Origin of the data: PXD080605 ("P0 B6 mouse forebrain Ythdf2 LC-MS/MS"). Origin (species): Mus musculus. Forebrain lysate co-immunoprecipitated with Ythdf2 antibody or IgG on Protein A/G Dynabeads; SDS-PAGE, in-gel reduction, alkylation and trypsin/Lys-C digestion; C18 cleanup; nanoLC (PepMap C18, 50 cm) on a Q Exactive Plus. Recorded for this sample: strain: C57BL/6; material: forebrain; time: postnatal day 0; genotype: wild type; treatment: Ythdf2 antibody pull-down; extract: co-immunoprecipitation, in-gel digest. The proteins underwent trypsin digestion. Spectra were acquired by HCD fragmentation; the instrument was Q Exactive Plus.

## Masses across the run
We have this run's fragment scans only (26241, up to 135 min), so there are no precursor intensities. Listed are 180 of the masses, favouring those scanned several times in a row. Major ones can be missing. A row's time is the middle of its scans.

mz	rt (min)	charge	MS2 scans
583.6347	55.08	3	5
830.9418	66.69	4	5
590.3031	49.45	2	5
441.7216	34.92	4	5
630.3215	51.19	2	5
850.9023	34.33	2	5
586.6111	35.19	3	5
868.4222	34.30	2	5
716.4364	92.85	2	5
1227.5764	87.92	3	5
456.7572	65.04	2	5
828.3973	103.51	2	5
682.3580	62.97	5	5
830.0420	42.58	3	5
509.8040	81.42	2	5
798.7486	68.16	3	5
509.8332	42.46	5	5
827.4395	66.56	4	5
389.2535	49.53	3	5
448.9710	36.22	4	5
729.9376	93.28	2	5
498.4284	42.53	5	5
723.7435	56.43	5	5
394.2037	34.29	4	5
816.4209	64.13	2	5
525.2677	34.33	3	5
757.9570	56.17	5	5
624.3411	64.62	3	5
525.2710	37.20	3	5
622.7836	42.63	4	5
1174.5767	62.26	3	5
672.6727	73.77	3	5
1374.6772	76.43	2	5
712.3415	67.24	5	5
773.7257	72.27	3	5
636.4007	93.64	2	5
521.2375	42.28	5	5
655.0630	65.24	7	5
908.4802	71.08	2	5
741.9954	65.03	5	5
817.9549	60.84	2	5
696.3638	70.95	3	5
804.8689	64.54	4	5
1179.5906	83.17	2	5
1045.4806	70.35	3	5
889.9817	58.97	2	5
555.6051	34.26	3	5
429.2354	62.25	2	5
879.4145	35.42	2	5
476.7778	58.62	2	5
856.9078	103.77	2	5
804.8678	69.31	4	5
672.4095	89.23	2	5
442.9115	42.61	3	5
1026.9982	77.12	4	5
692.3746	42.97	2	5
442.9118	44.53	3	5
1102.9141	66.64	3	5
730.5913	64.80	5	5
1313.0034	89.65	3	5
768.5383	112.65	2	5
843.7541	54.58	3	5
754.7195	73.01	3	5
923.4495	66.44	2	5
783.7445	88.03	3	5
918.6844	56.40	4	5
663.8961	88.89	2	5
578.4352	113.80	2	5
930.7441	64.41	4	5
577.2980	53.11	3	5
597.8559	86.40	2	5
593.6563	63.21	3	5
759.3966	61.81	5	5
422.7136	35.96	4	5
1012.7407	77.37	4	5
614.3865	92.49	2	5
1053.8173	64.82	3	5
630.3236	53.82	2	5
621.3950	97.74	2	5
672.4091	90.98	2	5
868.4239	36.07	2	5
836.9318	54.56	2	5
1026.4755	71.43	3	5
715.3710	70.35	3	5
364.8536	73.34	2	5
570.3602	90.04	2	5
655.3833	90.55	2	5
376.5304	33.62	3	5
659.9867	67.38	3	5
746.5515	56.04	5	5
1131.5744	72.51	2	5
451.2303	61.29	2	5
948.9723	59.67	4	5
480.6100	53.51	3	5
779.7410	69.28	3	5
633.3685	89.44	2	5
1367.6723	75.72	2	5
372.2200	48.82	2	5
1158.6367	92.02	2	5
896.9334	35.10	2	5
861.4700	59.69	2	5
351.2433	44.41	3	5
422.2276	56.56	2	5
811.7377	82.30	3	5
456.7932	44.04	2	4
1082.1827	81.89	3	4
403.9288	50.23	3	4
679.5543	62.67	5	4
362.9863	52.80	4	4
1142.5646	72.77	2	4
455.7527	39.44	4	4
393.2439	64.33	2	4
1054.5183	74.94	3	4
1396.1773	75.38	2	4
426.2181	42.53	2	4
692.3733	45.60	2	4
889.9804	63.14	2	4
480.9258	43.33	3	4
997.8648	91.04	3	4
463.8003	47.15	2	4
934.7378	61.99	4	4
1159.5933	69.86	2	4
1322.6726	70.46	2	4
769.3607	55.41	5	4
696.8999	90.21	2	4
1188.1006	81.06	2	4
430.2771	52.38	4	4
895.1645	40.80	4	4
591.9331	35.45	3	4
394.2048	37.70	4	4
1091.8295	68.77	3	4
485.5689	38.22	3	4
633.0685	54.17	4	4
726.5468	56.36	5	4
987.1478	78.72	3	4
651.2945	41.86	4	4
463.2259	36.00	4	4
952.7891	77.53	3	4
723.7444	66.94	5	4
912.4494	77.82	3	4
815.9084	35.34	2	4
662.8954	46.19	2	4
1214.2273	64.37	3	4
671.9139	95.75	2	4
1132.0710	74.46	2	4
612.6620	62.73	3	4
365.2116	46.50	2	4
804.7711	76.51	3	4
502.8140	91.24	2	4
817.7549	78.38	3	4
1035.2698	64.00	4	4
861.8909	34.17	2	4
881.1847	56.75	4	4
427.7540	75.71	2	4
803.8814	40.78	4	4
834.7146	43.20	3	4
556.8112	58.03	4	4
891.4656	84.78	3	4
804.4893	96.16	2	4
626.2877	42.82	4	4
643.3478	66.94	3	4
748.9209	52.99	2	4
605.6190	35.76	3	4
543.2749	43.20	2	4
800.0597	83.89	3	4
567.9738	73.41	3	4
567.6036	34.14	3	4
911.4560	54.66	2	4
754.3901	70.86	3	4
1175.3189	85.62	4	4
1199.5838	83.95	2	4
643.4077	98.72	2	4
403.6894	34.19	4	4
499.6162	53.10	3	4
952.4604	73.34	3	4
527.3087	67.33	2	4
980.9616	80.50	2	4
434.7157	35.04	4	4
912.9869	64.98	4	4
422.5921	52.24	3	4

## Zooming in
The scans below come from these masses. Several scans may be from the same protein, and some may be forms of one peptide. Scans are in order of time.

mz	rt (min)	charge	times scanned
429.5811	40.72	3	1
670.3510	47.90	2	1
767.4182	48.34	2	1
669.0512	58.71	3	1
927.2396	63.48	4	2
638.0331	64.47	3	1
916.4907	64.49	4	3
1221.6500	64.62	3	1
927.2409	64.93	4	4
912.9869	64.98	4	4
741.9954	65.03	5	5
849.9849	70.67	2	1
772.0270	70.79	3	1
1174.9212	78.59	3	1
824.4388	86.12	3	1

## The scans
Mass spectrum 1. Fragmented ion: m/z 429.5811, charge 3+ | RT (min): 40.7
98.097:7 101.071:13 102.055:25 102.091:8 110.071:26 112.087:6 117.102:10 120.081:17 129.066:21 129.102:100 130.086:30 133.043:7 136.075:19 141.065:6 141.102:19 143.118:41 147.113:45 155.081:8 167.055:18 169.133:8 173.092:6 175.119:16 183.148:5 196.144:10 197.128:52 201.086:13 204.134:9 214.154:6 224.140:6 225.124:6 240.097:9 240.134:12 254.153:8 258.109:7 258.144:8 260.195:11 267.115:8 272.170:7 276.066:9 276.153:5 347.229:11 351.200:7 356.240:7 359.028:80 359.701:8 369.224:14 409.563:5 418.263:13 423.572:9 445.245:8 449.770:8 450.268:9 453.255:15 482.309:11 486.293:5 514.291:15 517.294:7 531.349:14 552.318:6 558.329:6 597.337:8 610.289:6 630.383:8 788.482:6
Proposed peptides:
#1 QIEQEKLASLK | almost certain
From: Serine/arginine repetitive matrix protein 1 (Srrm1, Q52KI8)
Matched peaks: a(1) at 101.07, Imm-E at 102.06, y(1)-H2O at 129.10, y(1)-NH3 at 130.09, y(1) at 147.11, a(2) at 214.15, b(2)-H2O at 224.14, b(2)-NH3 at 225.12, y(2) at 260.20, y(3) at 347.23, y(4) at 418.26, parent-H2O^3+ at 423.57, y(8)-H2O^2+ at 449.77, y(8)-NH3^2+ at 450.27, y(9)-H2O^2+ at 514.29, y(5) at 531.35, b(5)-H2O at 610.29, y(7) at 788.48

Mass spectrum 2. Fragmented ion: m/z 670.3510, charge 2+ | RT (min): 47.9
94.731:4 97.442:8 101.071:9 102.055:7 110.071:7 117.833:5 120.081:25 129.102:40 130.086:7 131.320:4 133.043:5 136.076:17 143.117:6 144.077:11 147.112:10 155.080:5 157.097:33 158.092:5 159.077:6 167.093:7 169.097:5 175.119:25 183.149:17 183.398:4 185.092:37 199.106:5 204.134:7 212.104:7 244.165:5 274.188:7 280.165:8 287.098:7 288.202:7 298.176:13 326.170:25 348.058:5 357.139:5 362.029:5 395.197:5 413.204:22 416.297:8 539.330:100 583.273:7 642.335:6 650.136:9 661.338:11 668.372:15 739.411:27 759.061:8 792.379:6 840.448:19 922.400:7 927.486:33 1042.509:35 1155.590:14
Proposed peptides:
#1 SPLDSTAEPPAVR | highly likely
From: SEC24 homolog C, COPII coat complex component (Sec24c, G3X972)
Matched peaks: Imm-E at 102.06, a(2) at 157.10, y(1)-NH3 at 158.09, int(PA) at 169.10, y(1) at 175.12, b(2) at 185.09, y(2) at 274.19, b(3)-H2O at 280.17, b(3) at 298.18, int(PLD) at 326.17, b(4)-H2O at 395.20, b(4) at 413.20, y(5) at 539.33, b(6)-H2O at 583.27, parent-H2O^2+ at 661.34, y(6) at 668.37, y(7) at 739.41, y(8) at 840.45, y(9) at 927.49, y(10) at 1042.51, y(11) at 1155.59

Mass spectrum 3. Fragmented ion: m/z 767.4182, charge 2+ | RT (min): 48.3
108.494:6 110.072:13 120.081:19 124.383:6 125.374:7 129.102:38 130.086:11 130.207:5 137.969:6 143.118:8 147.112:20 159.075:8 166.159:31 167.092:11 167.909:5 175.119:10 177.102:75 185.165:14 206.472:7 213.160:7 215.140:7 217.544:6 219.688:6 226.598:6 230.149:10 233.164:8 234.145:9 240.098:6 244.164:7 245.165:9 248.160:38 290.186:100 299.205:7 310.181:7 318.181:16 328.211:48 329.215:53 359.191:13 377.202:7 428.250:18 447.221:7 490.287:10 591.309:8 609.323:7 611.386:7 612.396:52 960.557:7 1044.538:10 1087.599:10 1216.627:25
Proposed peptides:
#1 (cam)-FLEQQNKVLETK | more likely than not
From: Keratin, type II cytoskeletal 6A (KRT6A, P02538, Homo sapiens) (or a close relative), a common contaminant, if the peptide is right
Matched peaks: Imm-F at 120.08, y(1)-H2O at 129.10, y(1)-NH3 at 130.09, y(1) at 147.11, a(1) at 177.10, int(VL-CO) at 185.17, int(VL) at 213.16, y(2)-H2O at 230.15, y(2) at 248.16, a(2) at 290.19, b(2) at 318.18, y(3)-H2O at 359.19, y(3) at 377.20, b(3) at 447.22, y(4) at 490.29, b(8) at 1044.54, y(9) at 1087.60

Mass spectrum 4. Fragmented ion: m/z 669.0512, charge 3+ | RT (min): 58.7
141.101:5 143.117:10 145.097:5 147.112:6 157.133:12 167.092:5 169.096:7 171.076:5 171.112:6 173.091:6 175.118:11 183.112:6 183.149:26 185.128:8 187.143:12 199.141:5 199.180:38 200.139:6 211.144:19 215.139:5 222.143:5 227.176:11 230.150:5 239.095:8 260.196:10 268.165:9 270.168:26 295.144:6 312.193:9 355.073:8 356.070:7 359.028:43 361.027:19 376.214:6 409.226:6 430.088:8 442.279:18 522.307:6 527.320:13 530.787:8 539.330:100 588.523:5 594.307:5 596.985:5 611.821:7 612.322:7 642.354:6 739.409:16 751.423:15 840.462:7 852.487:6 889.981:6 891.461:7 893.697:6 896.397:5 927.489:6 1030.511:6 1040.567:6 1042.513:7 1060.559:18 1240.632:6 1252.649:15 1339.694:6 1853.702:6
Against scan 2, the neutral mass is about 665.44 Da heavier. Recurring here: scan 2's y(1), y(5), y(7), y(8), y(9) and y(10).
Proposed peptides:
#1 LLPLTKSPLDSTAEPPAVR | almost certain
From: SEC24 homolog C, COPII coat complex component (Sec24c, G3X972)
Matched peaks: y(1) at 175.12, a(2) at 199.18, b(2) at 227.18, int(PAV) at 268.17, y(5)^2+ at 270.17, int(PLT) at 312.19, y(4) at 442.28, y(5)-NH3 at 522.31, int(PLTKS) at 527.32, y(5) at 539.33, y(7) at 739.41, y(8) at 840.46, y(17)^2+ at 889.98, y(9) at 927.49, y(10) at 1042.51, y(12) at 1252.65, y(13) at 1339.69

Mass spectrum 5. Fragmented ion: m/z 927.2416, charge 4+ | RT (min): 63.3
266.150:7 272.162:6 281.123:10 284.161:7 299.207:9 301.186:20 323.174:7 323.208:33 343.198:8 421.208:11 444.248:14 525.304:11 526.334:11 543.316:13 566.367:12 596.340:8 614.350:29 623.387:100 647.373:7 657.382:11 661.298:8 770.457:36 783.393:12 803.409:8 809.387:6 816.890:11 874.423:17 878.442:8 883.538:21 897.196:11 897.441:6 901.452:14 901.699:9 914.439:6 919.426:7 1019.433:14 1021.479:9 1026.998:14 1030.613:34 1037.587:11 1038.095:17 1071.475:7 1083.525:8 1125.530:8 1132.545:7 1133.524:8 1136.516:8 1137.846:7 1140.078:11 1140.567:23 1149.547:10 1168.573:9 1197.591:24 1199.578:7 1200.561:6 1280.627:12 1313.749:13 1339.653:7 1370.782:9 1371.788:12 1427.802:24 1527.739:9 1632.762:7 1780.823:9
Proposed peptides:
#1 VDKTVAPSTC(cam)SKPTC(cam)PPPELLGGPSVFIFPPKPK(cam) | less likely
Matched peaks: b(5)^2+ at 272.16, y(2)-NH3 at 284.16, y(2) at 301.19, int(PPK) at 323.21, b(3) at 343.20, int(PPPE) at 421.21, b(4) at 444.25, b(5)-H2O at 525.30, y(4) at 526.33, b(5) at 543.32, b(6)-H2O at 596.34, b(6) at 614.35, y(5) at 623.39, int(PPPELL) at 647.37, y(11)^2+ at 657.38, int(PSTC(cam)SK) at 661.30, y(6) at 770.46, b(15)^2+ at 816.89, y(7) at 883.54, b(19)^2+ at 1027.00, y(8) at 1030.61, y(19)^2+ at 1037.59, y(19)^2+ 13C at 1038.10, b(20)^2+ at 1083.53, b(21)^2+ at 1140.08, b(22)^2+ at 1168.57, b(25)-NH3^2+ at 1280.63, y(11) at 1313.75, y(12) at 1370.78, y(12) 13C at 1371.79, y(13) at 1427.80, b(15) at 1632.76

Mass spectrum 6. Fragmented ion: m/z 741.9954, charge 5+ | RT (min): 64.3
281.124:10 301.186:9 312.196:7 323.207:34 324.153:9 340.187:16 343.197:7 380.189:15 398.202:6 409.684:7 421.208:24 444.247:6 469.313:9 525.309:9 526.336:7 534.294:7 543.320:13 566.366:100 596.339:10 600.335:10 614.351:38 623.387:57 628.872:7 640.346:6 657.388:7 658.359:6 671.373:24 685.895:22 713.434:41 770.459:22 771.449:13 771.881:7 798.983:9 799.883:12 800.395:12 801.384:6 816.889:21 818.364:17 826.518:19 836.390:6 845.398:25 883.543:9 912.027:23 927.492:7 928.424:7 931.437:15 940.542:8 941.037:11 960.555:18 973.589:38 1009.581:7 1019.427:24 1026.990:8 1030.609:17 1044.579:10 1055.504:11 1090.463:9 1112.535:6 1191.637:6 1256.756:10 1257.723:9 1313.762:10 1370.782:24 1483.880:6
Proposed peptides:
#1 VDKTVAPSTC(cam)SK(cam)PTC(cam)PPPELLGGPSVFIFPPKPK | about even
Matched peaks: int(PPK) at 323.21, int(PPE) at 324.15, int(PEL) at 340.19, b(3) at 343.20, int(PPPE) at 421.21, b(4) at 444.25, y(4) at 469.31, b(5)-H2O at 525.31, int(PPPEL) at 534.29, b(5) at 543.32, y(5) at 566.37, b(6)-H2O at 596.34, b(6) at 614.35, y(11)^2+ at 628.87, y(12)^2+ at 657.39, y(13)^2+ at 685.90, y(6) at 713.43, y(15)^2+ at 798.98, y(7) at 826.52, b(15)-H2O^2+ at 836.39, b(15)^2+ at 845.40, y(17)^2+ at 912.03, y(18)^2+ at 960.56, y(8) at 973.59, b(19)^2+ at 1055.50, y(12) at 1313.76, y(13) at 1370.78, y(14) at 1483.88

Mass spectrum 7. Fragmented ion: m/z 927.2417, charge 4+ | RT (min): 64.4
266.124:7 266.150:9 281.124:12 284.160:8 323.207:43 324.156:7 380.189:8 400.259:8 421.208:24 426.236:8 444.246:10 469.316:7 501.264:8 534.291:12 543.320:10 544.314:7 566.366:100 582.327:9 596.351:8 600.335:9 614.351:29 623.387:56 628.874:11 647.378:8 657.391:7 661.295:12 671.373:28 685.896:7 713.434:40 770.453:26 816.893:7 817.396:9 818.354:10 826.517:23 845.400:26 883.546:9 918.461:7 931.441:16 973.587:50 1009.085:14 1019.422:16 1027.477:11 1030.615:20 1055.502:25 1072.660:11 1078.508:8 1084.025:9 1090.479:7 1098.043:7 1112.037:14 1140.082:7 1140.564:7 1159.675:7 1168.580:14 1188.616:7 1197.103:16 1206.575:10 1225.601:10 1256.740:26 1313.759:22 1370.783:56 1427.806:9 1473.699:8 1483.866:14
Proposed peptides:
#1 VD(cam)KTVAPSTC(cam)SKPTC(cam)PPPELLGGPSVFIFPPKPK | less likely
#2 VDK(cam)TVAPSTC(cam)SKPTC(cam)PPPELLGGPSVFIFPPKPK | less likely
#3 VDKTVAPSTC(cam)SK(cam)PTC(cam)PPPELLGGPSVFIFPPKPK | less likely
Matched peaks for the first candidate: int(PSV-H2O) at 266.15, int(PSV) at 284.16, int(PPK) at 323.21, int(PPE) at 324.16, int(PPPE) at 421.21, y(4) at 469.32, b(4) at 501.26, int(PPPEL) at 534.29, int(PSVFI) at 544.31, y(5) at 566.37, b(5)-H2O at 582.33, b(5) at 600.34, y(11)^2+ at 628.87, int(PPPELL) at 647.38, y(12)^2+ at 657.39, int(PSTC(cam)SK) at 661.30, b(6) at 671.37, y(13)^2+ at 685.90, y(6) at 713.43, b(23)^3+ at 817.40, y(7) at 826.52, b(15)^2+ at 845.40, y(8) at 973.59, y(19)^2+ at 1009.09, b(19)^2+ at 1055.50, y(9) at 1072.66, b(20)^2+ at 1112.04, y(10) at 1159.68, b(21)^2+ at 1168.58, b(22)^2+ at 1197.10, b(23)^2+ at 1225.60, y(11) at 1256.74, y(12) at 1313.76, y(13) at 1370.78, y(14) at 1483.87

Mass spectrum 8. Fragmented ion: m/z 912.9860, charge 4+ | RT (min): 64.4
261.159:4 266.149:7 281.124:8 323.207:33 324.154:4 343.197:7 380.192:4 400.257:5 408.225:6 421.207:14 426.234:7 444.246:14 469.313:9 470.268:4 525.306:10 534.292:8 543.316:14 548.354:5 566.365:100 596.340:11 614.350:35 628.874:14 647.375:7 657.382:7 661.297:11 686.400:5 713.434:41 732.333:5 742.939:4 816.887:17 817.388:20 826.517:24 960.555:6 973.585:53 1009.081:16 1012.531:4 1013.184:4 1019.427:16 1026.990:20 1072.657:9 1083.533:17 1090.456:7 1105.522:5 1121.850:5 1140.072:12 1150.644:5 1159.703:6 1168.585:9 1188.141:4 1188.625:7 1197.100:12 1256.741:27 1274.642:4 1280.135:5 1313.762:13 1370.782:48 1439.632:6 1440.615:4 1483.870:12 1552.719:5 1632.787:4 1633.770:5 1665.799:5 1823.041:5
Proposed peptides:
#1 VDKTVAPSTC(cam)SKPTC(cam)PPPELLGGPSVFIFPPKPK | almost certain
Matched peaks: int(FI) at 261.16, int(PPK) at 323.21, int(PPE) at 324.15, b(3) at 343.20, int(KTVA) at 400.26, int(FIF) at 408.23, int(PPPE) at 421.21, b(4)-H2O at 426.23, b(4) at 444.25, y(4) at 469.31, b(5)-H2O at 525.31, int(PPPEL) at 534.29, b(5) at 543.32, y(5) at 566.37, b(6)-H2O at 596.34, b(6) at 614.35, y(11)^2+ at 628.87, int(PPPELL) at 647.38, y(12)^2+ at 657.38, int(PSTC(cam)SK) at 661.30, y(6) at 713.43, b(15)^2+ at 816.89, b(15)^2+ 13C at 817.39, y(7) at 826.52, y(18)^2+ at 960.56, y(8) at 973.59, y(19)^2+ at 1009.08, y(28)^3+ at 1012.53, b(19)^2+ at 1026.99, y(9) at 1072.66, b(20)^2+ at 1083.53, b(21)^2+ at 1140.07, b(22)^2+ at 1168.59, y(22)^2+ at 1188.14, b(23)^2+ at 1197.10, y(11) at 1256.74, b(12) at 1274.64, b(25)-H2O^2+ at 1280.14, y(12) at 1313.76, y(13) at 1370.78, y(14) at 1483.87, b(15) at 1632.79, y(17) at 1823.04

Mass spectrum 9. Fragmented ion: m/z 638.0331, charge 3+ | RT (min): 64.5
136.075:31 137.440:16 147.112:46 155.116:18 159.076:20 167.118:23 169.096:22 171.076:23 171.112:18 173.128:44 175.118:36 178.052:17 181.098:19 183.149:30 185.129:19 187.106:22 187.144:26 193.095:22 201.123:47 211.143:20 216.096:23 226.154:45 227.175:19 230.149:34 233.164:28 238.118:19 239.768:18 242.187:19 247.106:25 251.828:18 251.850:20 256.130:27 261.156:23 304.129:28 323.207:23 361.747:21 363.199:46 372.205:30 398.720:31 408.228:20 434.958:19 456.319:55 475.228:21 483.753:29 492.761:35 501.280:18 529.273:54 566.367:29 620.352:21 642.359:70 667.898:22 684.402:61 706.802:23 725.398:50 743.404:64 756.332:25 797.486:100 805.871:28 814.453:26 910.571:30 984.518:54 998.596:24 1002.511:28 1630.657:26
Proposed peptides:
#1 (cam)-RESVLTATSILNNPIVK | about even
#2 RE(cam)SVLTATSILNNPIVK | less likely
From: DBIRD complex subunit ZNF326 (Znf326, O88291), if the peptide is right
Matched peaks for the first candidate: y(1) at 147.11, int(SV-H2O) at 169.10, int(SI-CO) at 173.13, int(PI-CO) at 183.15, int(SV) at 187.11, int(SI) at 201.12, int(PI) at 211.14, int(IL) at 227.18, b(6)-H2O^2+ at 363.20, b(6)^2+ at 372.21, b(7)-H2O^2+ at 398.72, y(4) at 456.32, b(9)-H2O^2+ at 492.76, a(4) at 501.28, b(4) at 529.27, b(5) at 642.36, y(6) at 684.40, b(6)-H2O at 725.40, b(6) at 743.40, y(7) at 797.49, y(8) at 910.57, b(9)-H2O at 984.52, b(9) at 1002.51

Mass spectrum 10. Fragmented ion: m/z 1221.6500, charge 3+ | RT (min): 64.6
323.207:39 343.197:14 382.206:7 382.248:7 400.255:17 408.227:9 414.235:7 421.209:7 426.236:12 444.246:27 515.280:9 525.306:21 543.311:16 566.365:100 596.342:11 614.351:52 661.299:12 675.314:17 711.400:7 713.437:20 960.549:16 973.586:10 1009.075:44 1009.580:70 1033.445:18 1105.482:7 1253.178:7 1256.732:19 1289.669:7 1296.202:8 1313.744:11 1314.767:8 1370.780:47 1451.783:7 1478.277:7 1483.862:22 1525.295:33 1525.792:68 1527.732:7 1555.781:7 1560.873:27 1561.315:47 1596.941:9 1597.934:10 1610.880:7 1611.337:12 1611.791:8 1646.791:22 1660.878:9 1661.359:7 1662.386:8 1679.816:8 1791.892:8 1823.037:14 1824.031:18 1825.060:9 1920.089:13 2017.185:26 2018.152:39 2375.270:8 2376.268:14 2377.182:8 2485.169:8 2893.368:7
Against scan 8, this peptide measures about 14.01 Da heavier. Shared peaks include that scan's y(8), y(11), y(12), y(13), y(14), y(17), y(18)^2+ and y(19)^2+. Shifted by that mass: that scan's b(15) to 1646.79.
Proposed peptides:
#1 VDKTVAPSTC(cam)SK(me)PTC(cam)PPPELLGGPSVFIFPPKPK | highly likely
Matched peaks: int(PPK) at 323.21, b(3) at 343.20, int(KTVA) at 400.26, int(FIF) at 408.23, int(PPPE) at 421.21, b(4)-H2O at 426.24, b(4) at 444.25, b(5)-H2O at 525.31, b(5) at 543.31, y(5) at 566.37, b(6)-H2O at 596.34, b(6) at 614.35, int(PSTC(cam)SK(me)) at 675.31, b(7) at 711.40, y(6) at 713.44, y(18)^2+ at 960.55, y(8) at 973.59, y(19)^2+ at 1009.08, y(19)^2+ 13C at 1009.58, y(11) at 1256.73, y(12) at 1313.74, y(13) at 1370.78, y(14) at 1483.86, y(28)^2+ at 1525.30, y(28)^2+ 13C at 1525.79, y(15) at 1596.94, y(15) 13C at 1597.93, b(15) at 1646.79, y(31)^2+ at 1660.88, y(17) at 1823.04, y(17) 13C at 1824.03, y(18) at 1920.09, y(22) at 2375.27, y(22) 13C at 2376.27

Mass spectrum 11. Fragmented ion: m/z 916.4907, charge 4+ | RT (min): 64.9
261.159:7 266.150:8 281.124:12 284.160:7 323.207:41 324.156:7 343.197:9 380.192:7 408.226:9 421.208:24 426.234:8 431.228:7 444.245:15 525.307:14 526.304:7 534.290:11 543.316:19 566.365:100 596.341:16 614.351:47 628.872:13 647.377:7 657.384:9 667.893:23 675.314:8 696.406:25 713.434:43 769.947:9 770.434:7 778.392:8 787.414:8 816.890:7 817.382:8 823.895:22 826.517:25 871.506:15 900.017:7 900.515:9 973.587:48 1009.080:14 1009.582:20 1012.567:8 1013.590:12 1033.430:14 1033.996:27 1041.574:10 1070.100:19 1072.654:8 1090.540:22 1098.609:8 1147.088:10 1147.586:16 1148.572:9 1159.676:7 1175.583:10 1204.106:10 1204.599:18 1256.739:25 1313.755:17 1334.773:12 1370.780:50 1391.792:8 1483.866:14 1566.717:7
Proposed peptides:
#1 VDKTVAPSTC(cam)SKPTC(pam)PPPELLGGPSVFIFPPKPK | less likely
Matched peaks: int(FI) at 261.16, int(PSV-H2O) at 266.15, int(PSV) at 284.16, int(PPK) at 323.21, int(PPE) at 324.16, b(3) at 343.20, int(FIF) at 408.23, int(PPPE) at 421.21, b(4)-H2O at 426.23, int(PSVF) at 431.23, b(4) at 444.25, b(5)-H2O at 525.31, int(PPPEL) at 534.29, b(5) at 543.32, y(5) at 566.37, b(6)-H2O at 596.34, b(6) at 614.35, y(11)^2+ at 628.87, int(PPPELL) at 647.38, y(12)^2+ at 657.38, y(6)-NH3 at 696.41, y(6) at 713.43, b(15)^2+ at 823.90, y(7) at 826.52, y(8) at 973.59, y(19)^2+ at 1009.08, y(19)^2+ 13C at 1009.58, b(19)^2+ at 1034.00, y(9) at 1072.65, b(20)^2+ at 1090.54, b(21)^2+ at 1147.09, b(21)^2+ 13C at 1147.59, y(10) at 1159.68, b(22)^2+ at 1175.58, b(23)^2+ at 1204.11, b(23)^2+ 13C at 1204.60, y(11) at 1256.74, y(12) at 1313.76, y(13) at 1370.78, y(14) at 1483.87

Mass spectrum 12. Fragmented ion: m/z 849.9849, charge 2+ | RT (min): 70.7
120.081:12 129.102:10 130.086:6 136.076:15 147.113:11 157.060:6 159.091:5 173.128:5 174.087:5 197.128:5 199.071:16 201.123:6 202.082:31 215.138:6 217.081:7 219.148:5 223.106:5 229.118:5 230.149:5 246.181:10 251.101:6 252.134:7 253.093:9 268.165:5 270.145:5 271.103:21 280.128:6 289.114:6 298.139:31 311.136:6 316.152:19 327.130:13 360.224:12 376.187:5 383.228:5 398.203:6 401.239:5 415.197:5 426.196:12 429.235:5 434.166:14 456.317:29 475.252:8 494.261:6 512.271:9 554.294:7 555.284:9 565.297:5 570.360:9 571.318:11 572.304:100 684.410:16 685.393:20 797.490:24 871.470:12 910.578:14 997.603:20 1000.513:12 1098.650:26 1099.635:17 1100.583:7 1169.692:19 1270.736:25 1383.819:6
Proposed peptides:
#1 ESVLTATSILNNPIVK | almost certain
From: DBIRD complex subunit ZNF326 (Znf326, O88291)
Matched peaks: y(1)-H2O at 129.10, y(1)-NH3 at 130.09, y(1) at 147.11, b(2)-H2O at 199.07, b(2) at 217.08, y(2) at 246.18, b(3)-H2O at 298.14, b(3) at 316.15, a(4) at 401.24, b(4) at 429.24, y(4) at 456.32, b(5)-H2O at 512.27, y(5) at 570.36, y(6) at 684.41, y(7) at 797.49, y(8) at 910.58, y(9) at 997.60, y(10) at 1098.65, y(11) at 1169.69, y(12) at 1270.74, y(13) at 1383.82

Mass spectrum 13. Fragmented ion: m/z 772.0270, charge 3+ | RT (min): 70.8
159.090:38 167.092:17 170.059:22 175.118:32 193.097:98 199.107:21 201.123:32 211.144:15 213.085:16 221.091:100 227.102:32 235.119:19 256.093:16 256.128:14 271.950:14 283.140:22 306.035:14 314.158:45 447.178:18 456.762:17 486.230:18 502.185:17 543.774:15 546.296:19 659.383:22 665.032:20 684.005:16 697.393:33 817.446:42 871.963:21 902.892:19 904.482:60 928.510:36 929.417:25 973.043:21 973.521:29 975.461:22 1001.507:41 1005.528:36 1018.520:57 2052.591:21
Proposed peptides: unknown

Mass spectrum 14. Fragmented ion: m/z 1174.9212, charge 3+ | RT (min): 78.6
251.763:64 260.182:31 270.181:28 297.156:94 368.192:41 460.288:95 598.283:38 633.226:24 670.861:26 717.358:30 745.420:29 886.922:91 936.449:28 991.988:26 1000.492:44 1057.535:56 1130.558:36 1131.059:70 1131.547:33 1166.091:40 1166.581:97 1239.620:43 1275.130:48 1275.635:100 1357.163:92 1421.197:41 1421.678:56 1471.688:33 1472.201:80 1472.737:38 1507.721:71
Proposed peptides:
#1 VLPAQATEYAFAFIQ(deam)VPQDEDARTDAVDSVVR | about even
From: Staphylococcal nuclease domain-containing protein 1 (Snd1, Q78PY7), if the peptide is right
Matched peaks: int(PAQ) at 297.16, int(PAQA) at 368.19, y(4) at 460.29, int(PAQATE) at 598.28, y(7) at 745.42, y(16)^2+ at 886.92, y(17)^2+ at 936.45, y(18)-H2O^2+ at 991.99, y(19)^2+ at 1057.54, y(20)^2+ at 1131.06, y(21)^2+ at 1166.58, y(23)^2+ at 1275.64, y(24)^2+ at 1357.16, y(25)^2+ at 1421.68, y(26)^2+ at 1472.20, y(27)^2+ at 1507.72

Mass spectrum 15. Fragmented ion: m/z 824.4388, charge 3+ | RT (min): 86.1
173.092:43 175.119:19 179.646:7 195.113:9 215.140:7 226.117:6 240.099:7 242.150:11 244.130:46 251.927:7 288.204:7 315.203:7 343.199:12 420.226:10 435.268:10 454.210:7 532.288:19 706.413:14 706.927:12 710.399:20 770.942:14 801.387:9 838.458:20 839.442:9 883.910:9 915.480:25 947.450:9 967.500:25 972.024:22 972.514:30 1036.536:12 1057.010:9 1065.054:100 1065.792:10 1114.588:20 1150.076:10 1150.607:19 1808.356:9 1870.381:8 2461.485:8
Proposed peptides:
#1 TAAVGEIC(cam)EEGLRVLEGLAASGLR | highly likely
From: tRNA (guanine(26)-N(2))-dimethyltransferase (Trmt1, Q3TX08)
Matched peaks: b(2) at 173.09, y(1) at 175.12, b(3)-H2O at 226.12, int(AAV) at 242.15, b(3) at 244.13, y(2) at 288.20, a(4) at 315.20, b(4) at 343.20, y(14)^2+ at 706.41, y(15)^2+ at 770.94, y(17)^2+ at 915.48, y(18)^2+ at 972.02, y(19)^2+ at 1036.54, y(20)^2+ at 1065.05, y(21)^2+ at 1114.59

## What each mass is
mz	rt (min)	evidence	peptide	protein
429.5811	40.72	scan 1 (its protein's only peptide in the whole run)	QIEQEKLASLK	Srrm1 (rests on one peptide)
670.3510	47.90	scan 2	SPLDSTAEPPAVR	Sec24c
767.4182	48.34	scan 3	(cam)-FLEQQNKVLETK (uncertain)	KRT6A of Homo sapiens (or a close relative), a contaminant, if the peptide is right
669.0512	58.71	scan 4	LLPLTKSPLDSTAEPPAVR	Sec24c
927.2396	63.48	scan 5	VDKTVAPSTC(cam)SKPTC(cam)PPPELLGGPSVFIFPPKPK(cam) (only a guess)	-
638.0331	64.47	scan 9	(cam)-RESVLTATSILNNPIVK (uncertain)	Znf326, if the peptide is right
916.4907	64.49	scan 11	VDKTVAPSTC(cam)SKPTC(pam)PPPELLGGPSVFIFPPKPK (only a guess)	-
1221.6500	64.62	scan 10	VDKTVAPSTC(cam)SK(me)PTC(cam)PPPELLGGPSVFIFPPKPK	-
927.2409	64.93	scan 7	VD(cam)KTVAPSTC(cam)SKPTC(cam)PPPELLGGPSVFIFPPKPK (only a guess)	-
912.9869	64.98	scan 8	VDKTVAPSTC(cam)SKPTC(cam)PPPELLGGPSVFIFPPKPK	-
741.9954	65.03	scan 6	VDKTVAPSTC(cam)SK(cam)PTC(cam)PPPELLGGPSVFIFPPKPK (uncertain)	-
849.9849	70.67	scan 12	ESVLTATSILNNPIVK	Znf326
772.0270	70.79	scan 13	unknown	-
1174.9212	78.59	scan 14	VLPAQATEYAFAFIQ(deam)VPQDEDARTDAVDSVVR (uncertain)	Snd1, if the peptide is right
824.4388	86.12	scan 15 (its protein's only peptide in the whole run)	TAAVGEIC(cam)EEGLRVLEGLAASGLR	Trmt1 (rests on one peptide)

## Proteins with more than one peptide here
- Scans 2 and 4: 2 peptides of SEC24 homolog C, COPII coat complex component (Sec24c, G3X972). These scans cover residues 953-971 of its 1096 residues.